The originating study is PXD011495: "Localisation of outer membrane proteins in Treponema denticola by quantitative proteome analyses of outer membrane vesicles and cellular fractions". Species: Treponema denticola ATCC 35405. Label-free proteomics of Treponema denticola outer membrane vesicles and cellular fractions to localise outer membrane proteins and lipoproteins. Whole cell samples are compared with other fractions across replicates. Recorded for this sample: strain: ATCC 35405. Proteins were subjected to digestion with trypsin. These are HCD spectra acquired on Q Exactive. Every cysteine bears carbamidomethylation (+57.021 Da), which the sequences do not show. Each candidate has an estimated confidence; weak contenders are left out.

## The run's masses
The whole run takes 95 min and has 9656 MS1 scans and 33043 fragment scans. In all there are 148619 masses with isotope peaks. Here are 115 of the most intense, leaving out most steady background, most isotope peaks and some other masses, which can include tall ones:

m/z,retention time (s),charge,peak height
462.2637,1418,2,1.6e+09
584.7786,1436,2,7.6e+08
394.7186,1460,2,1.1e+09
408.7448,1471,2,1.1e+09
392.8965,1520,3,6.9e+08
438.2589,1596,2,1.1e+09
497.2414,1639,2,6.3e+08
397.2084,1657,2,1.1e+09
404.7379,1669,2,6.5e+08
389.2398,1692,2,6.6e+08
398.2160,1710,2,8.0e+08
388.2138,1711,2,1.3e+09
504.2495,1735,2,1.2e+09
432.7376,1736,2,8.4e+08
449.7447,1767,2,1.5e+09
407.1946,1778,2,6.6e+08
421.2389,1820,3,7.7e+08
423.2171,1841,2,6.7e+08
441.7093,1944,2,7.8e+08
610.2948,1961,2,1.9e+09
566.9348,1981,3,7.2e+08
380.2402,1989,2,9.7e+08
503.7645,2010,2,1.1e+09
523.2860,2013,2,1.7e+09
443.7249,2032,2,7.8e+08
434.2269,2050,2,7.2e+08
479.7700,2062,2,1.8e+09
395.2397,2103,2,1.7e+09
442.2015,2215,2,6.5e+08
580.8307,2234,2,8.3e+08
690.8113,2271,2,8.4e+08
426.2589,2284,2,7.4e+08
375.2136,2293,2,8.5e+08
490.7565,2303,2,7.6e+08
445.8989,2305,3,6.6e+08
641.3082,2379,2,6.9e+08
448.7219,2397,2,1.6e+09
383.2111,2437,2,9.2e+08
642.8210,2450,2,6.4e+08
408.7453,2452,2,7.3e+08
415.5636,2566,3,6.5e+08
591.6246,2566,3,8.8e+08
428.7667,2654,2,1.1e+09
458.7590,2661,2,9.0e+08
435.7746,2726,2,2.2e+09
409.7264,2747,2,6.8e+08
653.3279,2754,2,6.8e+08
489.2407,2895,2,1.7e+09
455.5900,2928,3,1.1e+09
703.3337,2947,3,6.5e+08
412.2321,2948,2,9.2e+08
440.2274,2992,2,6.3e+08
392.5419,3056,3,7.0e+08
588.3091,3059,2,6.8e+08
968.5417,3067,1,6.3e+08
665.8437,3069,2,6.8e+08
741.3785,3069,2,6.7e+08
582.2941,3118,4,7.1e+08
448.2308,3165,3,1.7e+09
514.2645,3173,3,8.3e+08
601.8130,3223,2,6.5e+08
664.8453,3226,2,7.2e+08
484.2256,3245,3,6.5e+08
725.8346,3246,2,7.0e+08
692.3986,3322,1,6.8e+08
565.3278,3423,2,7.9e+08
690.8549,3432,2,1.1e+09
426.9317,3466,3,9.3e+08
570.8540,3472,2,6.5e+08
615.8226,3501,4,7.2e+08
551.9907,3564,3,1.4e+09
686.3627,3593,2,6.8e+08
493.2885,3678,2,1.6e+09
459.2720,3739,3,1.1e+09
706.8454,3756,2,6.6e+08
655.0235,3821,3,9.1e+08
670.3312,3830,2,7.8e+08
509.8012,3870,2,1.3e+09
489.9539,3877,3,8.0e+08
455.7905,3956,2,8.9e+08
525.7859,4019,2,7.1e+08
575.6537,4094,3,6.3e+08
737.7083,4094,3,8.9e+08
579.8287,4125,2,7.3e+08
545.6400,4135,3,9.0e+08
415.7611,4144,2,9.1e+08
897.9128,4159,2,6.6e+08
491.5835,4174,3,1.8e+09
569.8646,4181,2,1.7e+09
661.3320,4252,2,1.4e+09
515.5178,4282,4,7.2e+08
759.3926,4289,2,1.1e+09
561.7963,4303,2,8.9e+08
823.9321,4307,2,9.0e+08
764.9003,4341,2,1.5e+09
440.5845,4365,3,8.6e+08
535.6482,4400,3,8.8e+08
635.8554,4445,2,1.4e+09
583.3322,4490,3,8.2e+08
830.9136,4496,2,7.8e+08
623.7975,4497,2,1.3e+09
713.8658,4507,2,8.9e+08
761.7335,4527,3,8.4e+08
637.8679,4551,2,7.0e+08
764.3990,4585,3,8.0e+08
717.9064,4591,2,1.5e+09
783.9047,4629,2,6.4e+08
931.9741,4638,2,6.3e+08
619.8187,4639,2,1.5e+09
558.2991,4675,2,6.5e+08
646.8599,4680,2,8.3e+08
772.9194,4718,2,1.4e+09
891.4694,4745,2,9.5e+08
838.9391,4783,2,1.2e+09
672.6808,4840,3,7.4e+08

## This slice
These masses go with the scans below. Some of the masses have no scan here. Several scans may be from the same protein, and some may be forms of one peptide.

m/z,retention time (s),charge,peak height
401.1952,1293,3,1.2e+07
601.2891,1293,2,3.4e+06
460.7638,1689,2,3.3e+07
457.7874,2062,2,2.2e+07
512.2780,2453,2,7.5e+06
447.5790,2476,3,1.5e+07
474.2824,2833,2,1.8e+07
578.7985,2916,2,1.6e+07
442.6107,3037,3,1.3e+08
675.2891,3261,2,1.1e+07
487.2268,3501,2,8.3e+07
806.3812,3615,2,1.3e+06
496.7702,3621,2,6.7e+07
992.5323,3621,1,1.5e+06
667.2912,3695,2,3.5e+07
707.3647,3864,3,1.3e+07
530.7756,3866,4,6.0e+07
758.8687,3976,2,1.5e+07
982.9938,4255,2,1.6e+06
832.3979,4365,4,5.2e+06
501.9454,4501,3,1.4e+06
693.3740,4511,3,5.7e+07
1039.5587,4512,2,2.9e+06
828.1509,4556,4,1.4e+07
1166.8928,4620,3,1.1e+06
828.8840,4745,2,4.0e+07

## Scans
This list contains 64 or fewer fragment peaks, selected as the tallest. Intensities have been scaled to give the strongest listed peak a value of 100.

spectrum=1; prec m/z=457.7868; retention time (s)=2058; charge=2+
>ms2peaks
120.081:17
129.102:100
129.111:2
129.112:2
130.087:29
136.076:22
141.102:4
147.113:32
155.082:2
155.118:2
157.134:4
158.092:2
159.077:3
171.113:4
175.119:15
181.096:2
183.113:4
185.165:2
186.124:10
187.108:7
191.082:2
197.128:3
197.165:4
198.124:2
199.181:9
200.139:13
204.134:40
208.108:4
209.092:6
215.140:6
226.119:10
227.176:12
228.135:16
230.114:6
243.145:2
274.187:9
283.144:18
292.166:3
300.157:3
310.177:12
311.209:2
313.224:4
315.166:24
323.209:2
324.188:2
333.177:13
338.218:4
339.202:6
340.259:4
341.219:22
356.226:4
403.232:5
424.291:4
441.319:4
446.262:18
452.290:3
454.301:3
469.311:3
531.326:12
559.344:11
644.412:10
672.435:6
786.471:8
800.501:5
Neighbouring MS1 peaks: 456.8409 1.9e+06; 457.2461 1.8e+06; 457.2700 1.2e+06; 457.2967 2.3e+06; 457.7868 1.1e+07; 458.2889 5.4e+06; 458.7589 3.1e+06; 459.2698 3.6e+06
Call: KNLLLEGK
Confidence in the match: 0.99
Annotation:
| m/z | ion |
|---|---|
| 147.113 | y1 |
| 204.134 | y2 |
| 333.177 | y3 |
| 446.262 | y4 |
| 559.344 | y5 |
| 672.435 | y6 |
| 786.471 | y7 |
| 243.145 | b2 |
| 356.226 | b3 |
| 469.311 | b4 |
| 129.102 | y1-H2O |
| 130.087 | y1-NH3 |
| 186.124 | y2-H2O |
| 187.108 | y2-NH3 |
| 315.166 | y3-H2O |
| 226.119 | b2-NH3 |
| 338.218 | b3-H2O |
| 339.202 | b3-NH3 |
| 452.290 | b4-NH3 |
| 441.319 | a4 |
| 300.157 | internal LEG |
| 340.259 | internal LLL |
| 341.219 | internal NLL |
| 454.301 | internal NLLL |

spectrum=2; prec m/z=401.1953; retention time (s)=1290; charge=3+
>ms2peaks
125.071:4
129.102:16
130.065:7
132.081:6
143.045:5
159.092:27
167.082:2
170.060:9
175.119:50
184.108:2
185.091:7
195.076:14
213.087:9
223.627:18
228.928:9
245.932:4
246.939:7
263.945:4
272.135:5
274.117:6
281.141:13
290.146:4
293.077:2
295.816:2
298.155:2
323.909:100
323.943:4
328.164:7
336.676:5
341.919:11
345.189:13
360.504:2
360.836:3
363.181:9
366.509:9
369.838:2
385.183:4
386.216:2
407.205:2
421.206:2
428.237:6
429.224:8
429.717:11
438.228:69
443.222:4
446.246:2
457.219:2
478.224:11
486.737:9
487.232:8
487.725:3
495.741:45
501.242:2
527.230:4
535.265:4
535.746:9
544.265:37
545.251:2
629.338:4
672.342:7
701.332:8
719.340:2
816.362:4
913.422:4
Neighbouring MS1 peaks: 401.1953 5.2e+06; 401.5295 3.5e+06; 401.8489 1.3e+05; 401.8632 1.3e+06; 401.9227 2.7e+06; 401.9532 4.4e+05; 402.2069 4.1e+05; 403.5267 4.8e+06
Call: NPDWKDRDR
Confidence in the match: 0.99
Annotation:
| m/z | ion |
|---|---|
| 175.119 | y1 |
| 290.146 | y2 |
| 446.246 | y3 |
| 223.627 | y3²⁺ |
| 281.141 | y4²⁺ |
| 345.189 | y5²⁺ |
| 438.228 | y6²⁺ |
| 495.741 | y7²⁺ |
| 544.265 | y8²⁺ |
| 363.181 | y8³⁺ |
| 272.135 | y2-H2O |
| 428.237 | y3-H2O |
| 429.224 | y3-NH3 |
| 672.342 | y5-NH3 |
| 336.676 | y5-NH3²⁺ |
| 429.717 | y6-NH3²⁺ |
| 486.737 | y7-H2O²⁺ |
| 487.232 | y7-NH3²⁺ |
| 535.265 | y8-H2O²⁺ |
| 195.076 | b2-NH3 |
| 184.108 | a2 |
| 185.091 | internal PD-CO |
| 213.087 | internal PD |
| 159.092 | immonium W |

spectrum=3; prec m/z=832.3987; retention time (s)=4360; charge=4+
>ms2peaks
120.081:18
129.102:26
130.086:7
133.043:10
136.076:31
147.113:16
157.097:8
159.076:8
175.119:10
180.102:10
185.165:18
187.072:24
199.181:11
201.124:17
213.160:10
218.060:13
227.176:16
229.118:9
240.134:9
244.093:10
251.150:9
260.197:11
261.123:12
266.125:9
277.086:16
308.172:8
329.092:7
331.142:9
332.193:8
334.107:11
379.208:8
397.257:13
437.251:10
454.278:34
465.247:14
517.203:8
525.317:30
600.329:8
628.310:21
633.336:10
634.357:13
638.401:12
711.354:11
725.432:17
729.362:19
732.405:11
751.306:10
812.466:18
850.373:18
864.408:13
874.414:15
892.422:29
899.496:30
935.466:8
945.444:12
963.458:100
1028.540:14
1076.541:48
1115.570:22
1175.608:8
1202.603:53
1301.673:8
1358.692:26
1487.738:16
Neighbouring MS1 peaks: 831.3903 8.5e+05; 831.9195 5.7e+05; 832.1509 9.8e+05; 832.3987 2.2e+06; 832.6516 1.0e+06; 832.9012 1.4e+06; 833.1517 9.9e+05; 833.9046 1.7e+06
Call: IVDHYTYALVGEGCLM(ox)EGVSSESSSLAGHLK as its M+1 isotope
Confidence in the match: 0.99
Annotation:
| m/z | ion |
|---|---|
| 147.113 | y1 |
| 260.197 | y2 |
| 397.257 | y3 |
| 454.278 | y4 |
| 525.317 | y5 |
| 638.401 | y6 |
| 725.432 | y7 |
| 812.466 | y8 |
| 899.496 | y9 |
| 1028.540 | y10 |
| 1115.570 | y11 |
| 1202.603 | y12 |
| 1301.673 | y13 |
| 1358.692 | y14 |
| 1487.738 | y15 |
| 213.160 | b2 |
| 465.247 | b4 |
| 628.310 | b5 |
| 729.362 | b6 |
| 892.422 | b7 |
| 963.458 | b8 |
| 1076.541 | b9 |
| 1175.608 | b10 |
| 129.102 | y1-H2O |
| 130.086 | y1-NH3 |
| 437.251 | y4-NH3 |
| 711.354 | b6-H2O |
| 945.444 | b8-H2O |
| 185.165 | a2 |
| 935.466 | a8 |
| 157.097 | internal VG |
| 159.076 | internal GE-CO |
| 187.072 | internal GE |
| 201.124 | internal SL |
| 218.060 | internal GC |
| 244.093 | internal GEG |
| 251.150 | internal HL |
| 266.125 | internal AGH |
| 277.086 | internal M(ox)E |
| 308.172 | internal GHL |
| 331.142 | internal GCL |
| 334.107 | internal M(ox)EG |
| 379.208 | internal LAGH |
| 517.203 | internal DHYT |
| 133.043 | immonium C(cam) |
| 136.076 | immonium Y |

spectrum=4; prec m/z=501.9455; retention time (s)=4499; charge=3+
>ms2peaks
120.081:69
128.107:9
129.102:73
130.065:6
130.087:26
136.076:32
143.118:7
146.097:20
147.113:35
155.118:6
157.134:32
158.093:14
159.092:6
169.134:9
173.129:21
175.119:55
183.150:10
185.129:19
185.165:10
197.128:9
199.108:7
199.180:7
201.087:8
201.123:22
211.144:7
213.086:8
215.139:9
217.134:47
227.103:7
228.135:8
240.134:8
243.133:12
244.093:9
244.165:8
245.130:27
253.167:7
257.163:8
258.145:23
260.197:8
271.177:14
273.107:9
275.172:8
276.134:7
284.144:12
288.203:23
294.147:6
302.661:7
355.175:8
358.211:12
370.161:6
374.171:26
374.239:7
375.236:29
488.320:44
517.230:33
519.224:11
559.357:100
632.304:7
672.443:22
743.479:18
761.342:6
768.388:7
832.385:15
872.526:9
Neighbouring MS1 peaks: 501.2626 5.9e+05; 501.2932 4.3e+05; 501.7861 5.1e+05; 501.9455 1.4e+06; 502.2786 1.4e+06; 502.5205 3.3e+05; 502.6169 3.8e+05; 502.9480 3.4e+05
Call: M(ox)KNELEAIALSIR
Confidence in the match: 0.99
Annotation:
| m/z | ion |
|---|---|
| 175.119 | y1 |
| 288.203 | y2 |
| 375.236 | y3 |
| 488.320 | y4 |
| 559.357 | y5 |
| 672.443 | y6 |
| 743.479 | y7 |
| 872.526 | y8 |
| 519.224 | b4 |
| 632.304 | b5 |
| 832.385 | b7 |
| 158.093 | y1-NH3 |
| 271.177 | y2-NH3 |
| 358.211 | y3-NH3 |
| 768.388 | b7-CH4SO |

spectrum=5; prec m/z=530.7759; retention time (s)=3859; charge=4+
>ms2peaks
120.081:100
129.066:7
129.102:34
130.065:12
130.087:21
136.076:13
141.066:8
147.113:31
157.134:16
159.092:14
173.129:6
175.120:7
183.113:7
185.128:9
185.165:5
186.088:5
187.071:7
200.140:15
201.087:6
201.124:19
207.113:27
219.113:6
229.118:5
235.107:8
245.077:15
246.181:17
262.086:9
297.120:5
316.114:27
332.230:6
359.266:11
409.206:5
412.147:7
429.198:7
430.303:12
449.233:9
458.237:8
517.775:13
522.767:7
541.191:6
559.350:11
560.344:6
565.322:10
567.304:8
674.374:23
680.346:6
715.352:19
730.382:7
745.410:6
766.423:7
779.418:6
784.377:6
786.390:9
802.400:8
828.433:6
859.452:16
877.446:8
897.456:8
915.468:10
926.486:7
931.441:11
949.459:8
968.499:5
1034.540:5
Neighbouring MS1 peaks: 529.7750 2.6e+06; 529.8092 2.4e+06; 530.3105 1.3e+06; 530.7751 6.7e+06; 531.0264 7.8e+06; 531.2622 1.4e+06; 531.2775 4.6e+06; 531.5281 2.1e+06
Call: RKEWDLSFAQGGADEALVK
Confidence in the match: 0.99
Annotation:
| m/z | ion |
|---|---|
| 147.113 | y1 |
| 246.181 | y2 |
| 359.266 | y3 |
| 430.303 | y4 |
| 559.350 | y5 |
| 674.374 | y6 |
| 745.410 | y7 |
| 859.452 | y9 |
| 715.352 | b5 |
| 828.433 | b6 |
| 915.468 | b7 |
| 458.237 | b7²⁺ |
| 129.102 | y1-H2O |
| 130.087 | y1-NH3 |
| 897.456 | b7-H2O |
| 449.233 | b7-H2O²⁺ |
| 522.767 | b8-H2O²⁺ |
| 129.066 | internal GA |
| 157.134 | internal AL-CO |
| 173.129 | internal LS-CO |
| 183.113 | internal LS-H2O |
| 185.128 | internal AL |
| 186.088 | internal QG |
| 187.071 | internal AD |
| 201.087 | internal EA |
| 201.124 | internal LS |
| 207.113 | internal SF-CO |
| 219.113 | internal FA |
| 229.118 | internal DL |
| 235.107 | internal SF |
| 245.077 | internal DE |
| 316.114 | internal ADE |
| 429.198 | internal DEAL |
| 120.081 | immonium F |
| 159.092 | immonium W |

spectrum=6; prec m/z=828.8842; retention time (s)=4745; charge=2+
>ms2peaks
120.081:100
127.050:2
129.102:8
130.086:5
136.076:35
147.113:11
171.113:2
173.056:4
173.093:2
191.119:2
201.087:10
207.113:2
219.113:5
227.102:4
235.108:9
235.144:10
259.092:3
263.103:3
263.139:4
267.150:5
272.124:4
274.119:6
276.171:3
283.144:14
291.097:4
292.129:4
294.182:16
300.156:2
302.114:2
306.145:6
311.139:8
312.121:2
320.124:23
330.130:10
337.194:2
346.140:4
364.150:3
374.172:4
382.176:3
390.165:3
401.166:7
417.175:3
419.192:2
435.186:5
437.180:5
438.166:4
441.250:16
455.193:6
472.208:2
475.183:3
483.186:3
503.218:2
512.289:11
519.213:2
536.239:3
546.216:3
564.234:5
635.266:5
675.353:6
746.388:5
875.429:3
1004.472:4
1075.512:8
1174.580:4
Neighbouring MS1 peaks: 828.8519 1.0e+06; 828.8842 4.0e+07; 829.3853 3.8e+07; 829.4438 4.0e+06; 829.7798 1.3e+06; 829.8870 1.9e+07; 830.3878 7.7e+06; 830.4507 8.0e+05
Call: GDFYVAEEAYAFFK
Confidence in the match: 0.99
Annotation:
| m/z | ion |
|---|---|
| 147.113 | y1 |
| 294.182 | y2 |
| 441.250 | y3 |
| 512.289 | y4 |
| 675.353 | y5 |
| 746.388 | y6 |
| 875.429 | y7 |
| 1004.472 | y8 |
| 1075.512 | y9 |
| 1174.580 | y10 |
| 173.056 | b2 |
| 320.124 | b3 |
| 483.186 | b4 |
| 129.102 | y1-H2O |
| 130.086 | y1-NH3 |
| 276.171 | y2-H2O |
| 302.114 | b3-H2O |
| 292.129 | a3 |
| 455.193 | a4 |
| 171.113 | internal VA |
| 173.093 | internal AE-CO |
| 191.119 | internal AF-CO |
| 201.087 | internal AE |
| 207.113 | internal AY-CO |
| 219.113 | internal AF |
| 235.108 | internal AY |
| 235.144 | internal YV-CO |
| 259.092 | internal EE |
| 263.103 | internal DF |
| 263.139 | internal YV |
| 283.144 | internal FY-CO |
| 300.156 | internal VAE |
| 306.145 | internal AYA |
| 311.139 | internal FY |
| 312.121 | internal AEE-H2O |
| 330.130 | internal AEE |
| 346.140 | internal EAY-H2O |
| 364.150 | internal EAY |
| 382.176 | internal YAF |
| 401.166 | internal AEEA |
| 435.186 | internal EAYA |
| 120.081 | immonium F |
| 136.076 | immonium Y |

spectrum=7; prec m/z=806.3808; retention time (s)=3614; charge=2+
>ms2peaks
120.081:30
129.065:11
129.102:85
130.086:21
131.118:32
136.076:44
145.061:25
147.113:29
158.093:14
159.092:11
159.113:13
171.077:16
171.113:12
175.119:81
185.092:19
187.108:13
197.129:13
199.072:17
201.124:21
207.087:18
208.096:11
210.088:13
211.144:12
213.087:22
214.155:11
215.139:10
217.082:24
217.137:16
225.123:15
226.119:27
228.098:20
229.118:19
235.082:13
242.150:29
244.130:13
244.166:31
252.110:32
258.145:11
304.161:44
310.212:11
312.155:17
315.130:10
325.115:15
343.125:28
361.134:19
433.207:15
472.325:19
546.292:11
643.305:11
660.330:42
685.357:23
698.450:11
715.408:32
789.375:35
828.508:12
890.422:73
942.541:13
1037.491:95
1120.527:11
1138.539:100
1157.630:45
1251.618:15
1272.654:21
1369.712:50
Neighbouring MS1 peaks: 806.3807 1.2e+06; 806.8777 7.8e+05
Call: GSTDLTFTENIEER
Confidence in the match: 0.99
Annotation:
| m/z | ion |
|---|---|
| 175.119 | y1 |
| 304.161 | y2 |
| 433.207 | y3 |
| 546.292 | y4 |
| 660.330 | y5 |
| 789.375 | y6 |
| 890.422 | y7 |
| 1037.491 | y8 |
| 1138.539 | y9 |
| 1251.618 | y10 |
| 145.061 | b2 |
| 361.134 | b4 |
| 158.093 | y1-NH3 |
| 643.305 | y5-NH3 |
| 1120.527 | y9-H2O |
| 228.098 | b3-H2O |
| 343.125 | b4-H2O |
| 197.129 | internal LT-H2O |
| 199.072 | internal TD-H2O |
| 201.124 | internal DL-CO |
| 215.139 | internal LT |
| 217.082 | internal TD |
| 229.118 | internal DL |
| 120.081 | immonium F |

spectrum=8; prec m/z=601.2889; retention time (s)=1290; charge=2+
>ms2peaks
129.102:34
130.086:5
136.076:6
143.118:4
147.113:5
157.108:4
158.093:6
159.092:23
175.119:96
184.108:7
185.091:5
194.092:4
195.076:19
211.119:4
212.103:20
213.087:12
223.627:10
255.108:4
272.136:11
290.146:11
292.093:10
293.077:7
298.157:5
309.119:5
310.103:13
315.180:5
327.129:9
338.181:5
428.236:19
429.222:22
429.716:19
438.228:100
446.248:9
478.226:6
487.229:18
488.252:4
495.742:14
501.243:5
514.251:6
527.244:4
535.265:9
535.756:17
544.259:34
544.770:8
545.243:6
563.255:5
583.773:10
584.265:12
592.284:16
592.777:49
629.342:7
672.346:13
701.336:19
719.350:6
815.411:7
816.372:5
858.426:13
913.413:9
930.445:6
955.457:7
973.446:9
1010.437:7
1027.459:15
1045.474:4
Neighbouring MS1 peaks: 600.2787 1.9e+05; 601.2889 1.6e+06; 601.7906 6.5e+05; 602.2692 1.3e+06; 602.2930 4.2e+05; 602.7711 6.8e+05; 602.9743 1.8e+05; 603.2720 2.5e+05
The same neutral mass as scan 2, in a different charge state and at about the same time. Recurring here: scan 2's y1, y2, y3, y6²⁺ and y7²⁺.
Call: NPDWKDRDR
Confidence in the match: 0.95
Annotation:
| m/z | ion |
|---|---|
| 175.119 | y1 |
| 290.146 | y2 |
| 446.248 | y3 |
| 438.228 | y6²⁺ |
| 495.742 | y7²⁺ |
| 212.103 | b2 |
| 327.129 | b3 |
| 1027.459 | b8 |
| 157.108 | y1-H2O |
| 158.093 | y1-NH3 |
| 272.136 | y2-H2O |
| 428.236 | y3-H2O |
| 429.222 | y3-NH3 |
| 672.346 | y5-NH3 |
| 858.426 | y6-NH3 |
| 429.716 | y6-NH3²⁺ |
| 973.446 | y7-NH3 |
| 487.229 | y7-NH3²⁺ |
| 535.265 | y8-H2O²⁺ |
| 535.756 | y8-NH3²⁺ |
| 194.092 | b2-H2O |
| 195.076 | b2-NH3 |
| 309.119 | b3-H2O |
| 310.103 | b3-NH3 |
| 1010.437 | b8-NH3 |
| 184.108 | a2 |
| 592.284 | p-H2O²⁺ |
| 592.777 | p-NH3²⁺ |
| 185.091 | internal PD-CO |
| 213.087 | internal PD |
| 315.180 | internal WK |
| 159.092 | immonium W |

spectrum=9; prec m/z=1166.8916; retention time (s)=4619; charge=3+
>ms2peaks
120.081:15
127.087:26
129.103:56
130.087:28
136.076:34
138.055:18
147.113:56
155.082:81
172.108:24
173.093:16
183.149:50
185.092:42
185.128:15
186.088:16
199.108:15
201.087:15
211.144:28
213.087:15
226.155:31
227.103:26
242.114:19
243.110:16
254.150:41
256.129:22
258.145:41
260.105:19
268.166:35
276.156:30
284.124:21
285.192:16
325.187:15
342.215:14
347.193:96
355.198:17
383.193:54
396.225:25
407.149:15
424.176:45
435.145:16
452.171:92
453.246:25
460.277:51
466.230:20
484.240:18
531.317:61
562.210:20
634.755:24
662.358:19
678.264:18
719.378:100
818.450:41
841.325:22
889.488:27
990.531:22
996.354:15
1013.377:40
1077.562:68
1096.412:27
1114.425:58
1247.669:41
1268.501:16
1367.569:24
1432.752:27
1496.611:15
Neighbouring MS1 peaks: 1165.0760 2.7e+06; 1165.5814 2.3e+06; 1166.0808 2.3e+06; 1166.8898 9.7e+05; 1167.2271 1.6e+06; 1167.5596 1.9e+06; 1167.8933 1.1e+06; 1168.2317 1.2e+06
Call: CPGHPEYGDTPGVETTTGPLGQGISTAVGMAIAEK
Confidence in the match: 0.99
Annotation:
| m/z | ion |
|---|---|
| 147.113 | y1 |
| 276.156 | y2 |
| 347.193 | y3 |
| 460.277 | y4 |
| 531.317 | y5 |
| 662.358 | y6 |
| 719.378 | y7 |
| 818.450 | y8 |
| 889.488 | y9 |
| 990.531 | y10 |
| 1077.562 | y11 |
| 1247.669 | y13 |
| 1432.752 | y15 |
| 452.171 | b4 |
| 678.264 | b6 |
| 841.325 | b7 |
| 1013.377 | b9 |
| 1114.425 | b10 |
| 1268.501 | b12 |
| 634.755 | b12²⁺ |
| 1367.569 | b13 |
| 1496.611 | b14 |
| 129.103 | y1-H2O |
| 130.087 | y1-NH3 |
| 258.145 | y2-H2O |
| 1096.412 | b10-H2O |
| 424.176 | a4 |
| 127.087 | internal PG-CO |
| 155.082 | internal PG |
| 173.093 | internal TA |
| 183.149 | internal PL-CO |
| 185.128 | internal AI |
| 186.088 | internal GQ |
| 199.108 | internal TP |
| 201.087 | internal AE |
| 211.144 | internal PL |
| 227.103 | internal PE |
| 243.110 | internal GQG |
| 254.150 | internal PGV |
| 256.129 | internal TPG |
| 260.105 | internal GMA |
| 268.166 | internal GPL |
| 325.187 | internal GPLG |
| 355.198 | internal TPGV |
| 383.193 | internal PGVE |
| 396.225 | internal PLGQ |
| 453.246 | internal PLGQG |
| 484.240 | internal PGVET |
| 136.076 | immonium Y |

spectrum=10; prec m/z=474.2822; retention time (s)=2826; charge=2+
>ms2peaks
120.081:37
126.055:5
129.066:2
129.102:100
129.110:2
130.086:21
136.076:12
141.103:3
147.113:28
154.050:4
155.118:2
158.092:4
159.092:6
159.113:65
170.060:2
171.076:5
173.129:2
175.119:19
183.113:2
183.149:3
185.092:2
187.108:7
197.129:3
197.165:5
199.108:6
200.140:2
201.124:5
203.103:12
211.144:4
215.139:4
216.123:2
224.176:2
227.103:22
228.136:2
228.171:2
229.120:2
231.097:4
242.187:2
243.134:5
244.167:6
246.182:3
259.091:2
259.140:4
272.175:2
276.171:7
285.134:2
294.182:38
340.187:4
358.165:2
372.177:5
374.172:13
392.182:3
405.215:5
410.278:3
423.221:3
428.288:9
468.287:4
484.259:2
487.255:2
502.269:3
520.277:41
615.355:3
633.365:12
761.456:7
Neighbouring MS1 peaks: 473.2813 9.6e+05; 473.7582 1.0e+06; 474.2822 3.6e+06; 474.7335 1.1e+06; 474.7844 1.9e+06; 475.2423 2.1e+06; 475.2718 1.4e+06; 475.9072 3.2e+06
Call: SVKLPEFK
Confidence in the match: 0.99
Annotation:
| m/z | ion |
|---|---|
| 147.113 | y1 |
| 294.182 | y2 |
| 423.221 | y3 |
| 520.277 | y4 |
| 633.365 | y5 |
| 761.456 | y6 |
| 187.108 | b2 |
| 428.288 | b4 |
| 129.102 | y1-H2O |
| 130.086 | y1-NH3 |
| 276.171 | y2-H2O |
| 405.215 | y3-H2O |
| 502.269 | y4-H2O |
| 615.355 | y5-H2O |
| 410.278 | b4-H2O |
| 159.113 | a2 |
| 183.149 | internal LP-CO |
| 199.108 | internal PE-CO |
| 211.144 | internal LP |
| 227.103 | internal PE |
| 228.171 | internal VK |
| 242.187 | internal KL |
| 340.187 | internal LPE |
| 374.172 | internal PEF |
| 487.255 | internal LPEF |
| 120.081 | immonium F |

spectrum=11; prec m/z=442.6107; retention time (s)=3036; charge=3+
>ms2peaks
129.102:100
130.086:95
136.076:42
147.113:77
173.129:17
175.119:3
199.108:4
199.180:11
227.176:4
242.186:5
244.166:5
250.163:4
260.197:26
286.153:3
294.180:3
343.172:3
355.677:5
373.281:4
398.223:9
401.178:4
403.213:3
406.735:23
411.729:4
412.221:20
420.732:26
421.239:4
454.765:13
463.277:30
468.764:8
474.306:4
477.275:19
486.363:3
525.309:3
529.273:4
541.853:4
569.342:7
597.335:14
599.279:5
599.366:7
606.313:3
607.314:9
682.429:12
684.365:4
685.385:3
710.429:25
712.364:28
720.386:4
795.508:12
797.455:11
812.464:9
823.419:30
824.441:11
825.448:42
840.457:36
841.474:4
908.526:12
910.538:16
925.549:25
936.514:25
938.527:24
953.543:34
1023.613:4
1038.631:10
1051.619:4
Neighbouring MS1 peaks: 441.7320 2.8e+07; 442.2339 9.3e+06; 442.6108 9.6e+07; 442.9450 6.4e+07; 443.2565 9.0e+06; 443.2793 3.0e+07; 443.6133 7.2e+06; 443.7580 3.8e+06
Call: KDERPTLIILK
Confidence in the match: 0.99
Annotation:
| m/z | ion |
|---|---|
| 147.113 | y1 |
| 260.197 | y2 |
| 373.281 | y3 |
| 486.363 | y4 |
| 541.853 | y9²⁺ |
| 599.366 | y10²⁺ |
| 529.273 | b4 |
| 840.457 | b7 |
| 420.732 | b7²⁺ |
| 953.543 | b8 |
| 477.275 | b8²⁺ |
| 129.102 | y1-H2O |
| 130.086 | y1-NH3 |
| 242.186 | y2-H2O |
| 355.677 | b6-NH3²⁺ |
| 411.729 | b7-H2O²⁺ |
| 412.221 | b7-NH3²⁺ |
| 936.514 | b8-NH3 |
| 468.764 | b8-NH3²⁺ |
| 525.309 | b9-NH3²⁺ |
| 812.464 | a7 |
| 925.549 | a8 |
| 199.108 | internal PT |
| 199.180 | internal LI-CO |
| 227.176 | internal LI |
| 286.153 | internal ER |
| 401.178 | internal DER |

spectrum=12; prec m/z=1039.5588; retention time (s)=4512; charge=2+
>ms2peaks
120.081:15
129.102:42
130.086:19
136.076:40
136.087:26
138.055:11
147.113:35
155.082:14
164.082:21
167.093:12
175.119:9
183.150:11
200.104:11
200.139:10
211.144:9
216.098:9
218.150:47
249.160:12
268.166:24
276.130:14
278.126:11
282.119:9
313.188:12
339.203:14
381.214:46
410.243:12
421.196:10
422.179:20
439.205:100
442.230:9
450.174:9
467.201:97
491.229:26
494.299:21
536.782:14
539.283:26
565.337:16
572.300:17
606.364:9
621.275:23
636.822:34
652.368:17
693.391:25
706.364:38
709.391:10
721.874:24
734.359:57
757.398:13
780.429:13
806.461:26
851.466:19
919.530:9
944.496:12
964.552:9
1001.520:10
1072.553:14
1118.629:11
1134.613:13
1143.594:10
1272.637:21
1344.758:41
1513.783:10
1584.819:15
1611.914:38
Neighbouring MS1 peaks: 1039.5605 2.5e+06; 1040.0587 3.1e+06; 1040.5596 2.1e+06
Call: ANSGHPGLPLGAAELGAALYAK
Confidence in the match: 0.99
Annotation:
| m/z | ion |
|---|---|
| 147.113 | y1 |
| 218.150 | y2 |
| 381.214 | y3 |
| 494.299 | y4 |
| 565.337 | y5 |
| 693.391 | y7 |
| 1134.613 | y12 |
| 1344.758 | y14 |
| 1611.914 | y17 |
| 467.201 | b5 |
| 621.275 | b7 |
| 734.359 | b8 |
| 944.496 | b10 |
| 1001.520 | b11 |
| 1072.553 | b12 |
| 536.782 | b12²⁺ |
| 1143.594 | b13 |
| 572.300 | b13²⁺ |
| 1272.637 | b14 |
| 636.822 | b14²⁺ |
| 721.874 | b16²⁺ |
| 1513.783 | b17 |
| 757.398 | b17²⁺ |
| 1584.819 | b18 |
| 129.102 | y1-H2O |
| 130.086 | y1-NH3 |
| 200.139 | y2-H2O |
| 450.174 | b5-NH3 |
| 439.205 | a5 |
| 706.364 | a8 |
| 155.082 | internal PG |
| 183.150 | internal LP-CO |
| 200.104 | internal GAA |
| 211.144 | internal LP |
| 268.166 | internal PGL |
| 282.119 | internal SGH |
| 313.188 | internal LGAA |
| 339.203 | internal PLGA |
| 410.243 | internal PLGAA |
| 539.283 | internal PLGAAE |
| 136.076 | immonium Y |

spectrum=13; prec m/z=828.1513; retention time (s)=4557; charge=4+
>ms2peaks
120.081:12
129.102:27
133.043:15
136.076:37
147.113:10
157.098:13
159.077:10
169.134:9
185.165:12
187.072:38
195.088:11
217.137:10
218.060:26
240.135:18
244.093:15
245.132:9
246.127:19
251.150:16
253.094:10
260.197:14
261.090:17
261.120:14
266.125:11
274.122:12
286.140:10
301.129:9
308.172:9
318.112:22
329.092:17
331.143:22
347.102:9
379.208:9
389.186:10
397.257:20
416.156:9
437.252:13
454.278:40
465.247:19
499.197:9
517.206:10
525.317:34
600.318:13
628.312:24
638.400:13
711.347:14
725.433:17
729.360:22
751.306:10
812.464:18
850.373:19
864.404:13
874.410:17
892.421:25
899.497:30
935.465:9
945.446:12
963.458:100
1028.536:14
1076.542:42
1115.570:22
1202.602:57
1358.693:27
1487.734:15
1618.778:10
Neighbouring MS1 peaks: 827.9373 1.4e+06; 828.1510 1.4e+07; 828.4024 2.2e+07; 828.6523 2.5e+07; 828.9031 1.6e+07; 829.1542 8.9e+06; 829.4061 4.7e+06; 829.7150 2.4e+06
Call: IVDHYTYALVGEGCLMEGVSSESSSLAGHLK
Confidence in the match: 0.99
Annotation:
| m/z | ion |
|---|---|
| 147.113 | y1 |
| 260.197 | y2 |
| 397.257 | y3 |
| 454.278 | y4 |
| 525.317 | y5 |
| 638.400 | y6 |
| 725.433 | y7 |
| 812.464 | y8 |
| 899.497 | y9 |
| 1028.536 | y10 |
| 1115.570 | y11 |
| 1202.602 | y12 |
| 1358.693 | y14 |
| 1487.734 | y15 |
| 1618.778 | y16 |
| 465.247 | b4 |
| 628.312 | b5 |
| 729.360 | b6 |
| 892.421 | b7 |
| 963.458 | b8 |
| 1076.542 | b9 |
| 129.102 | y1-H2O |
| 437.252 | y4-NH3 |
| 711.347 | b6-H2O |
| 874.410 | b7-H2O |
| 945.446 | b8-H2O |
| 185.165 | a2 |
| 600.318 | a5 |
| 935.465 | a8 |
| 157.098 | internal VG |
| 159.077 | internal GE-CO |
| 187.072 | internal GE |
| 195.088 | internal GH |
| 217.137 | internal LM-CO |
| 218.060 | internal GC |
| 244.093 | internal GEG |
| 245.132 | internal LM |
| 246.127 | internal CL-CO |
| 251.150 | internal HL |
| 253.094 | internal DH |
| 261.090 | internal ME |
| 266.125 | internal AGH |
| 274.122 | internal CL |
| 286.140 | internal VGE |
| 301.129 | internal HY |
| 308.172 | internal GHL |
| 318.112 | internal MEG |
| 329.092 | internal EGC-H2O |
| 331.143 | internal GCL |
| 347.102 | internal EGC |
| 379.208 | internal LAGH |
| 416.156 | internal DHY |
| 517.206 | internal DHYT |
| 133.043 | immonium C(cam) |
| 136.076 | immonium Y |

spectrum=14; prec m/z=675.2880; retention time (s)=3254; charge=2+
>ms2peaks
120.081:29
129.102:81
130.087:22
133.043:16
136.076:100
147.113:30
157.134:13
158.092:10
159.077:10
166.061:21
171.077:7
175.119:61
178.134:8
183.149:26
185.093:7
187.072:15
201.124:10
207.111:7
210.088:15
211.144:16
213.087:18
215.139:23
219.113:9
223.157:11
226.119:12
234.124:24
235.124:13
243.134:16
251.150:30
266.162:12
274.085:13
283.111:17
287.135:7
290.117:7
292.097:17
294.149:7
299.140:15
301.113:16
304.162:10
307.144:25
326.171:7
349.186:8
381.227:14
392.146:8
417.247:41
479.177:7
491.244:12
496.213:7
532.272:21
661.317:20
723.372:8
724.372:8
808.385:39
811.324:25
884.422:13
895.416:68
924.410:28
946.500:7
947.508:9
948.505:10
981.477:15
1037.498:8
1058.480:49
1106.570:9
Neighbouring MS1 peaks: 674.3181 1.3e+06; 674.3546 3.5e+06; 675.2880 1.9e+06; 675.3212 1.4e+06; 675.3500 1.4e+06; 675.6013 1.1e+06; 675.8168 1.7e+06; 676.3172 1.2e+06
Call: GSM(ox)YSFEDIER
Confidence in the match: 0.99
Annotation:
| m/z | ion |
|---|---|
| 175.119 | y1 |
| 304.162 | y2 |
| 417.247 | y3 |
| 532.272 | y4 |
| 661.317 | y5 |
| 808.385 | y6 |
| 895.416 | y7 |
| 1058.480 | y8 |
| 292.097 | b3 |
| 158.092 | y1-NH3 |
| 287.135 | y2-NH3 |
| 274.085 | b3-H2O |
| 392.146 | internal FED |
| 479.177 | internal SFED |
| 120.081 | immonium F |
| 136.076 | immonium Y |

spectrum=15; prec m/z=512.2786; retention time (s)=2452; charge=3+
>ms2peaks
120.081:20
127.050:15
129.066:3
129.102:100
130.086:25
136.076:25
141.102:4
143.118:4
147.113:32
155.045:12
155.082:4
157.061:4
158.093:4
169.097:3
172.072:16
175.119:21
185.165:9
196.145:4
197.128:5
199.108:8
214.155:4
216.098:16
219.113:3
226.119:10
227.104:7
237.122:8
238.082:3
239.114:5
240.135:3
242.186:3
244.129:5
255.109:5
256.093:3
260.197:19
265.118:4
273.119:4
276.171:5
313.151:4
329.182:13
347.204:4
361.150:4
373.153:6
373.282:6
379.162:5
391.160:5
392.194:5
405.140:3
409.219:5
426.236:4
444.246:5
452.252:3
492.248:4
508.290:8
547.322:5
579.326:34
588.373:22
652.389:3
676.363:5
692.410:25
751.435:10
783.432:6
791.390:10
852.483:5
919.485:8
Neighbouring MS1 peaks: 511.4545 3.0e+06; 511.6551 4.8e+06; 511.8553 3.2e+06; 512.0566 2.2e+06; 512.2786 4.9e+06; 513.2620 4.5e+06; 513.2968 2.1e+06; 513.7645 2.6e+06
Call: LPEFKKDESLATR as its M+1 isotope
Confidence in the match: 0.90
Annotation:
| m/z | ion |
|---|---|
| 175.119 | y1 |
| 347.204 | y3 |
| 547.322 | y5 |
| 676.363 | y6 |
| 791.390 | y7 |
| 919.485 | y8 |
| 158.093 | y1-NH3 |
| 120.081 | immonium F |

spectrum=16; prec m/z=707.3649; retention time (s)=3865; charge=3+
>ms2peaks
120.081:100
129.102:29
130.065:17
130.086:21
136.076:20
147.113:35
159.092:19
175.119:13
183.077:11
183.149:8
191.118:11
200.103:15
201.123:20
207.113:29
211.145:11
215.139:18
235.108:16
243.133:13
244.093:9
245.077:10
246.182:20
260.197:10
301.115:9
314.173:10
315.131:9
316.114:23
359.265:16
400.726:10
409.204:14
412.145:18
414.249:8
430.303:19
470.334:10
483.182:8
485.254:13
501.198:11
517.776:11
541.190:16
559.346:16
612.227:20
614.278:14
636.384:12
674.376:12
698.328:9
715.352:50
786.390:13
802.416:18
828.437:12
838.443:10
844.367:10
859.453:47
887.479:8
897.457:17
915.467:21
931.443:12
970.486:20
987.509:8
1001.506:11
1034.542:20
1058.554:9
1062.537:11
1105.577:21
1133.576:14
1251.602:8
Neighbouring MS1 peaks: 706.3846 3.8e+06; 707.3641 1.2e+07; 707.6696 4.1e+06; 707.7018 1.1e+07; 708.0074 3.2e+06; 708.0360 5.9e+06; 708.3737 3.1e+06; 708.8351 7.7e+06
Same neutral mass as scan 5, in a different charge state and at about the same time. The peaks in common include scan 5's b7, y1, y2, y3, y4, y5, y6 and y9.
Call: RKEWDLSFAQGGADEALVK
Confidence in the match: 0.99
Annotation:
| m/z | ion |
|---|---|
| 147.113 | y1 |
| 246.182 | y2 |
| 359.265 | y3 |
| 430.303 | y4 |
| 559.346 | y5 |
| 674.376 | y6 |
| 859.453 | y9 |
| 987.509 | y10 |
| 1058.554 | y11 |
| 414.249 | b3 |
| 715.352 | b5 |
| 828.437 | b6 |
| 915.467 | b7 |
| 1062.537 | b8 |
| 1133.576 | b9 |
| 129.102 | y1-H2O |
| 130.086 | y1-NH3 |
| 970.486 | y10-NH3 |
| 485.254 | y10-H2O²⁺ |
| 698.328 | b5-NH3 |
| 897.457 | b7-H2O |
| 887.479 | a7 |
| 1034.542 | a8 |
| 1105.577 | a9 |
| 200.103 | internal AQ |
| 201.123 | internal LS |
| 207.113 | internal SF-CO |
| 235.108 | internal SF |
| 244.093 | internal GAD |
| 245.077 | internal DE |
| 301.115 | internal GGAD |
| 316.114 | internal ADE |
| 120.081 | immonium F |
| 159.092 | immonium W |
Likely also present: IEAQDIEASYYSDLGYKR (3+), giving y1 175.119, b2 243.133, b3 314.173, y5 636.384, y7 838.443, y8 1001.506, y10 1251.602

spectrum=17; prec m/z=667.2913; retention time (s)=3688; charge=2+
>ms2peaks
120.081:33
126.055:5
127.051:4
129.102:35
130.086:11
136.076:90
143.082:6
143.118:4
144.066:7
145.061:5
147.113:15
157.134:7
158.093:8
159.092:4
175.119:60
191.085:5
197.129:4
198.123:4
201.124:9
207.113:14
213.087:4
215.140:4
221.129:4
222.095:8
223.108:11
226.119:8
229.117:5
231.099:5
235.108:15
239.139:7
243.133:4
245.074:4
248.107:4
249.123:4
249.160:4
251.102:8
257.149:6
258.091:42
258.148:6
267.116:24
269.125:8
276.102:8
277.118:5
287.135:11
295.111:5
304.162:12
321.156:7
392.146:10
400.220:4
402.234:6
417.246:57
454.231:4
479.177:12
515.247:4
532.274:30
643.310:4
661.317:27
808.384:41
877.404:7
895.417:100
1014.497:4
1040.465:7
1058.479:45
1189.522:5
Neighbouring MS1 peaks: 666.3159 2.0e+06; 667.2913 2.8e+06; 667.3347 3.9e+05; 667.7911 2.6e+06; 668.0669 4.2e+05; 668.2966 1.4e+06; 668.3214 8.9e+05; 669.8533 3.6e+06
Against scan 14, this peptide measures about 15.99 Da lighter. The peaks in common include scan 14's y1, y2, y3, y4, y5, y6, y7 and y8. Shifted by that mass: scan 14's b3 to 276.102.
Call: GSMYSFEDIER
Confidence in the match: 0.99
Annotation:
| m/z | ion |
|---|---|
| 175.119 | y1 |
| 304.162 | y2 |
| 417.246 | y3 |
| 532.274 | y4 |
| 661.317 | y5 |
| 808.384 | y6 |
| 895.417 | y7 |
| 1058.479 | y8 |
| 1189.522 | y9 |
| 145.061 | b2 |
| 276.102 | b3 |
| 158.093 | y1-NH3 |
| 287.135 | y2-NH3 |
| 400.220 | y3-NH3 |
| 515.247 | y4-NH3 |
| 643.310 | y5-H2O |
| 877.404 | y7-H2O |
| 1040.465 | y8-H2O |
| 127.051 | b2-H2O |
| 258.091 | b3-H2O |
| 248.107 | a3 |
| 201.124 | internal DI-CO |
| 207.113 | internal SF-CO |
| 215.140 | internal IE-CO |
| 223.108 | internal YS-CO |
| 229.117 | internal DI |
| 235.108 | internal SF |
| 243.133 | internal IE |
| 249.123 | internal FE-CO |
| 251.102 | internal YS |
| 267.116 | internal MY-CO |
| 277.118 | internal FE |
| 295.111 | internal MY |
| 392.146 | internal FED |
| 479.177 | internal SFED |
| 120.081 | immonium F |
| 136.076 | immonium Y |

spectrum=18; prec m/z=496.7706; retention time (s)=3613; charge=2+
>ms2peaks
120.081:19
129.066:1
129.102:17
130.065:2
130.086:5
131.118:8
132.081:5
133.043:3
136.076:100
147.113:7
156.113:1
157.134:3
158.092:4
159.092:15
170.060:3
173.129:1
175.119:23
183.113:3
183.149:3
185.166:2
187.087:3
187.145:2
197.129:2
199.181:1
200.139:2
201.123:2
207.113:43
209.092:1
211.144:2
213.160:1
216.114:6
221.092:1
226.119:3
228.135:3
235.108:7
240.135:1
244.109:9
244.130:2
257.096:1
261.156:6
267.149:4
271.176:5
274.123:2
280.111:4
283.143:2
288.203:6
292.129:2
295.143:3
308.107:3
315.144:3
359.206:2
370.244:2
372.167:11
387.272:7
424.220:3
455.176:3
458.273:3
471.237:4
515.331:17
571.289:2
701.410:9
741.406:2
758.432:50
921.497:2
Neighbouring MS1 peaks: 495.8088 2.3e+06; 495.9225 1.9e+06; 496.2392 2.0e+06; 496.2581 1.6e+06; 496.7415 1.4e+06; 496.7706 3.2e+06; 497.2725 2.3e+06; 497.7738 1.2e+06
Call: AYGWQVLR
Confidence in the match: 0.99
Annotation:
| m/z | ion |
|---|---|
| 175.119 | y1 |
| 288.203 | y2 |
| 387.272 | y3 |
| 515.331 | y4 |
| 701.410 | y5 |
| 758.432 | y6 |
| 921.497 | y7 |
| 235.108 | b2 |
| 292.129 | b3 |
| 158.092 | y1-NH3 |
| 271.176 | y2-NH3 |
| 370.244 | y3-NH3 |
| 741.406 | y6-NH3 |
| 207.113 | a2 |
| 185.166 | internal VL-CO |
| 200.139 | internal QV-CO |
| 213.160 | internal VL |
| 216.114 | internal GW-CO |
| 221.092 | internal YG |
| 228.135 | internal QV |
| 244.109 | internal GW |
| 315.144 | internal WQ |
| 372.167 | internal GWQ |
| 471.237 | internal GWQV |
| 136.076 | immonium Y |
| 159.092 | immonium W |

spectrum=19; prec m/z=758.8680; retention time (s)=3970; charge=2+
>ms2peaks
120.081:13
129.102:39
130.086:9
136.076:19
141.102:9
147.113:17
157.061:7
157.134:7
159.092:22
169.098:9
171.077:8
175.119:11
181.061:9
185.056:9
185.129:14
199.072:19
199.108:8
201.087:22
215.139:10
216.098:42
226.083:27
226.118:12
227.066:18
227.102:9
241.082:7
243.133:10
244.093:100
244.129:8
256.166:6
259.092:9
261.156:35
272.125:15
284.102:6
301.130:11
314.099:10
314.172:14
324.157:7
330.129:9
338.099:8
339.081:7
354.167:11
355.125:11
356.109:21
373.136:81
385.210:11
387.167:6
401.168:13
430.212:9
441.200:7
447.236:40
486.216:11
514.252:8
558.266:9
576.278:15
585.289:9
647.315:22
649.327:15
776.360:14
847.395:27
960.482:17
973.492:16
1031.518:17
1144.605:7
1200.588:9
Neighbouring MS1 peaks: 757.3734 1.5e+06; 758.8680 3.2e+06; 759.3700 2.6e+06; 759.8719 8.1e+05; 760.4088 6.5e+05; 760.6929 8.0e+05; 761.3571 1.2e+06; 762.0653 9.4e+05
Call: NEELALAEAEWNK
Confidence in the match: 0.99
Annotation:
| m/z | ion |
|---|---|
| 147.113 | y1 |
| 261.156 | y2 |
| 447.236 | y3 |
| 576.278 | y4 |
| 647.315 | y5 |
| 776.360 | y6 |
| 847.395 | y7 |
| 960.482 | y8 |
| 1031.518 | y9 |
| 1144.605 | y10 |
| 244.093 | b2 |
| 373.136 | b3 |
| 486.216 | b4 |
| 129.102 | y1-H2O |
| 130.086 | y1-NH3 |
| 244.129 | y2-NH3 |
| 430.212 | y3-NH3 |
| 558.266 | y4-H2O |
| 226.083 | b2-H2O |
| 227.066 | b2-NH3 |
| 355.125 | b3-H2O |
| 356.109 | b3-NH3 |
| 216.098 | a2 |
| 157.134 | internal LA-CO |
| 185.129 | internal LA |
| 201.087 | internal AE |
| 215.139 | internal EL-CO |
| 241.082 | internal EE-H2O |
| 243.133 | internal EL |
| 256.166 | internal ALA |
| 259.092 | internal EE |
| 272.125 | internal AEA |
| 301.130 | internal WN |
| 314.172 | internal ELA |
| 330.129 | internal EAE |
| 385.210 | internal ALAE |
| 387.167 | internal AEW |
| 401.168 | internal AEAE |
| 159.092 | immonium W |

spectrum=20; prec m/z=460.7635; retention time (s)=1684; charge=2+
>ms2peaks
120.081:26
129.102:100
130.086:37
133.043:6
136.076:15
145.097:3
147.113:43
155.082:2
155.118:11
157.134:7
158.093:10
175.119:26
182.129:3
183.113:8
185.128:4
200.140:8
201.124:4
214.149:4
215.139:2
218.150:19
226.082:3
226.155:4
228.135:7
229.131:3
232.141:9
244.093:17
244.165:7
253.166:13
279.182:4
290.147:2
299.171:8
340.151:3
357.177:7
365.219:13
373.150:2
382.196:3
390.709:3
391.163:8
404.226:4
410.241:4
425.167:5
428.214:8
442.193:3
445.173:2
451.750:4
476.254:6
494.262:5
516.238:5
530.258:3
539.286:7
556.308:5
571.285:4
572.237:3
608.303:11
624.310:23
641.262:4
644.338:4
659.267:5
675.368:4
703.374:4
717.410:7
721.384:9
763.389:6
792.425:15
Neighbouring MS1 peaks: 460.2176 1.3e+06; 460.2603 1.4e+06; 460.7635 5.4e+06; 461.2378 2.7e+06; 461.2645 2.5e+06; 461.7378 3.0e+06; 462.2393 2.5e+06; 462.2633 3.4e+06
Call: KALNEFAK
Confidence in the match: 0.99
Annotation:
| m/z | ion |
|---|---|
| 147.113 | y1 |
| 218.150 | y2 |
| 365.219 | y3 |
| 494.262 | y4 |
| 608.303 | y5 |
| 721.384 | y6 |
| 792.425 | y7 |
| 200.140 | b2 |
| 556.308 | b5 |
| 703.374 | b6 |
| 129.102 | y1-H2O |
| 130.086 | y1-NH3 |
| 201.124 | y2-NH3 |
| 476.254 | y4-H2O |
| 182.129 | b2-H2O |
| 183.113 | b2-NH3 |
| 410.241 | b4-NH3 |
| 539.286 | b5-NH3 |
| 299.171 | internal ALN |
| 357.177 | internal LNE |
| 373.150 | internal NEF-H2O |
| 391.163 | internal NEF |
| 428.214 | internal ALNE |
| 120.081 | immonium F |

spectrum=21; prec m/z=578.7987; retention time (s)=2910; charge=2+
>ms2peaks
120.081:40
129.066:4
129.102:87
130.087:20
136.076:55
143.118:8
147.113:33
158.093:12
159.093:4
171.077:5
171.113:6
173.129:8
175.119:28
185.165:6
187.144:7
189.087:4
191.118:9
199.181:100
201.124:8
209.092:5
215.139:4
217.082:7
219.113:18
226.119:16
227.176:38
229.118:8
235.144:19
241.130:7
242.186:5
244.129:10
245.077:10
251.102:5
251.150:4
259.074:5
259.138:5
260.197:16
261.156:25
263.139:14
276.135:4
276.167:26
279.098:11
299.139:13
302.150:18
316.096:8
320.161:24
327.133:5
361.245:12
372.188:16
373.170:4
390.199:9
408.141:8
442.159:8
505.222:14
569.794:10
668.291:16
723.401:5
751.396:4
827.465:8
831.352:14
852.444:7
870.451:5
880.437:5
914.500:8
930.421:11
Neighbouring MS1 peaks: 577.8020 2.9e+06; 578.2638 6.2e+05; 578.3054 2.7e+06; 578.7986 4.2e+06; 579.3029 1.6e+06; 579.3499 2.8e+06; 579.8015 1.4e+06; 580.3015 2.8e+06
Call: LIVYYDENK
Confidence in the match: 0.99
Annotation:
| m/z | ion |
|---|---|
| 147.113 | y1 |
| 261.156 | y2 |
| 390.199 | y3 |
| 505.222 | y4 |
| 668.291 | y5 |
| 831.352 | y6 |
| 930.421 | y7 |
| 227.176 | b2 |
| 129.102 | y1-H2O |
| 130.087 | y1-NH3 |
| 244.129 | y2-NH3 |
| 372.188 | y3-H2O |
| 373.170 | y3-NH3 |
| 199.181 | a2 |
| 569.794 | p-H2O²⁺ |
| 408.141 | internal YDE |
| 442.159 | internal YYD |
| 136.076 | immonium Y |

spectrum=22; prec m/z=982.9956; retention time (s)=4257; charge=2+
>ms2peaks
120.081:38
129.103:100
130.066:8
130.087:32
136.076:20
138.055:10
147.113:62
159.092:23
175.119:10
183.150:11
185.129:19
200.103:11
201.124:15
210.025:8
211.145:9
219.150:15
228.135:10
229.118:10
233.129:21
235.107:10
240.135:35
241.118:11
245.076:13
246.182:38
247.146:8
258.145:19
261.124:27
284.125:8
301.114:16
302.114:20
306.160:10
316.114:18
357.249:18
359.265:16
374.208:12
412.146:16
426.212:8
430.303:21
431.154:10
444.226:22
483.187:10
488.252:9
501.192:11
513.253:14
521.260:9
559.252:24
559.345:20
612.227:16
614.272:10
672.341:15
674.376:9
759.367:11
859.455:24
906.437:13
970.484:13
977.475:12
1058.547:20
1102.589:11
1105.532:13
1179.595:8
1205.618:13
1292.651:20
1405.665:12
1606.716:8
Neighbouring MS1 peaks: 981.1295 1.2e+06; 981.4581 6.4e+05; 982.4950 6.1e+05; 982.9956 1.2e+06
Call: KEWDLSFAQGGADEALVK as its M+1 isotope
Confidence in the match: 0.99
Annotation:
| m/z | ion |
|---|---|
| 147.113 | y1 |
| 246.182 | y2 |
| 359.265 | y3 |
| 430.303 | y4 |
| 559.345 | y5 |
| 674.376 | y6 |
| 859.455 | y9 |
| 1058.547 | y11 |
| 1205.618 | y12 |
| 1292.651 | y13 |
| 258.145 | b2 |
| 444.226 | b3 |
| 559.252 | b4 |
| 672.341 | b5 |
| 759.367 | b6 |
| 906.437 | b7 |
| 977.475 | b8 |
| 1105.532 | b9 |
| 129.103 | y1-H2O |
| 130.087 | y1-NH3 |
| 970.484 | y10-NH3 |
| 521.260 | y11-NH3²⁺ |
| 240.135 | b2-H2O |
| 241.118 | b2-NH3 |
| 426.212 | b3-H2O |
| 185.129 | internal AL |
| 200.103 | internal AQ |
| 201.124 | internal LS |
| 229.118 | internal DL |
| 235.107 | internal SF |
| 245.076 | internal DE |
| 301.114 | internal GGAD |
| 302.114 | internal WD |
| 316.114 | internal ADE |
| 431.154 | internal EWD |
| 120.081 | immonium F |
| 159.092 | immonium W |

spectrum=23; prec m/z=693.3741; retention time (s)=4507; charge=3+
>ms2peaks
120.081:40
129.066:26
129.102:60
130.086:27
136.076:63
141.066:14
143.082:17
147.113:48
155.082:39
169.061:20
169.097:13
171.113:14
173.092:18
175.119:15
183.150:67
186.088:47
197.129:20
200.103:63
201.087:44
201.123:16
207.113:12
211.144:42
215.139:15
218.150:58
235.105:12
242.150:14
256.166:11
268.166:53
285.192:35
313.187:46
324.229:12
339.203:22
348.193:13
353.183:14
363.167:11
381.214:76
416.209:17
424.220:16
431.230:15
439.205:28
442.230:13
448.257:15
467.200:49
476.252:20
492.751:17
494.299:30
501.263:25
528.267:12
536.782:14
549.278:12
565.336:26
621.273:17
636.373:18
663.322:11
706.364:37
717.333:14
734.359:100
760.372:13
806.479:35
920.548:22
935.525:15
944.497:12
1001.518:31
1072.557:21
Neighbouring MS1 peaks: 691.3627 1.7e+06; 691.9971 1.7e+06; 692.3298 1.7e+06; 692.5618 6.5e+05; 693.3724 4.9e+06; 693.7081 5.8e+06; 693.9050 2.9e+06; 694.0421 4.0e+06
Same neutral mass as scan 12, in a different charge state and at about the same time. Shared peaks include scan 12's b11, b12, b12²⁺, y1, y2, y3, y4 and y5.
Call: ANSGHPGLPLGAAELGAALYAK
Confidence in the match: 0.99
Annotation:
| m/z | ion |
|---|---|
| 147.113 | y1 |
| 218.150 | y2 |
| 381.214 | y3 |
| 494.299 | y4 |
| 565.336 | y5 |
| 636.373 | y6 |
| 806.479 | y8 |
| 935.525 | y9 |
| 186.088 | b2 |
| 467.200 | b5 |
| 621.273 | b7 |
| 734.359 | b8 |
| 416.209 | b9²⁺ |
| 944.497 | b10 |
| 1001.518 | b11 |
| 501.263 | b11²⁺ |
| 1072.557 | b12 |
| 536.782 | b12²⁺ |
| 129.102 | y1-H2O |
| 130.086 | y1-NH3 |
| 201.123 | y2-NH3 |
| 169.061 | b2-NH3 |
| 717.333 | b8-NH3 |
| 492.751 | b11-NH3²⁺ |
| 528.267 | b12-NH3²⁺ |
| 439.205 | a5 |
| 706.364 | a8 |
| 129.066 | internal GA |
| 143.082 | internal AA |
| 155.082 | internal PG |
| 171.113 | internal GL |
| 173.092 | internal AE-CO |
| 183.150 | internal LP-CO |
| 200.103 | internal GAA |
| 201.087 | internal AE |
| 211.144 | internal LP |
| 242.150 | internal LGA |
| 256.166 | internal AAL |
| 268.166 | internal PGL |
| 313.187 | internal LGAA |
| 324.229 | internal LPL |
| 339.203 | internal PLGA |
| 348.193 | internal ALY |
| 136.076 | immonium Y |

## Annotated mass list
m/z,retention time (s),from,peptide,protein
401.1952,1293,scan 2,NPDWKDRDR,tkt
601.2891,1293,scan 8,NPDWKDRDR,tkt
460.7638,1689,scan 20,KALNEFAK,tkt
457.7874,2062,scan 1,KNLLLEGK,tkt
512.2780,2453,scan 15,LPEFKKDESLATR as its M+1 isotope,tkt
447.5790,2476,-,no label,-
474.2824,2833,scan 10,SVKLPEFK,tkt
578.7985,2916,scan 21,LIVYYDENK,tkt
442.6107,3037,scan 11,KDERPTLIILK,tkt
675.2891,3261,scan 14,GSM(ox)YSFEDIER,tkt
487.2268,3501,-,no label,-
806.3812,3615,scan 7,GSTDLTFTENIEER,tkt
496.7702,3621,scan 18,AYGWQVLR,tkt
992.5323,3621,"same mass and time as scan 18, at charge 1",AYGWQVLR,tkt
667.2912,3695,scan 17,GSMYSFEDIER,tkt
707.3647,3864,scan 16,RKEWDLSFAQGGADEALVK,tkt
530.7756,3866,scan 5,RKEWDLSFAQGGADEALVK,tkt
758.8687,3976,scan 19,NEELALAEAEWNK,tkt
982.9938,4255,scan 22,KEWDLSFAQGGADEALVK as its M+1 isotope,tkt
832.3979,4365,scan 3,IVDHYTYALVGEGCLM(ox)EGVSSESSSLAGHLK as its M+1 isotope,tkt
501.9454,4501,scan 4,M(ox)KNELEAIALSIR,tkt
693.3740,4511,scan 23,ANSGHPGLPLGAAELGAALYAK,tkt
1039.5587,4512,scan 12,ANSGHPGLPLGAAELGAALYAK,tkt
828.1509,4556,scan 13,IVDHYTYALVGEGCLMEGVSSESSSLAGHLK,tkt
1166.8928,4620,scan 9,CPGHPEYGDTPGVETTTGPLGQGISTAVGMAIAEK,tkt
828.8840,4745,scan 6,GDFYVAEEAYAFFK,tkt

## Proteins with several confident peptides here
- Scans 1, 2, 3, 4, 5, 6, 7, 8, 9, 10, 11, 12, 13, 14, 15, 16, 17, 18, 19, 20, 21, 22 and 23: 18 peptides of Transketolase (tkt, Q73N48). These scans cover residues 1-13, 23-44, 52-60, 98-132, 145-175, 179-187, 192-205, 208-226, 233-243, 274-295, 298-310, 323-357 and 362-369 of its 675 residues.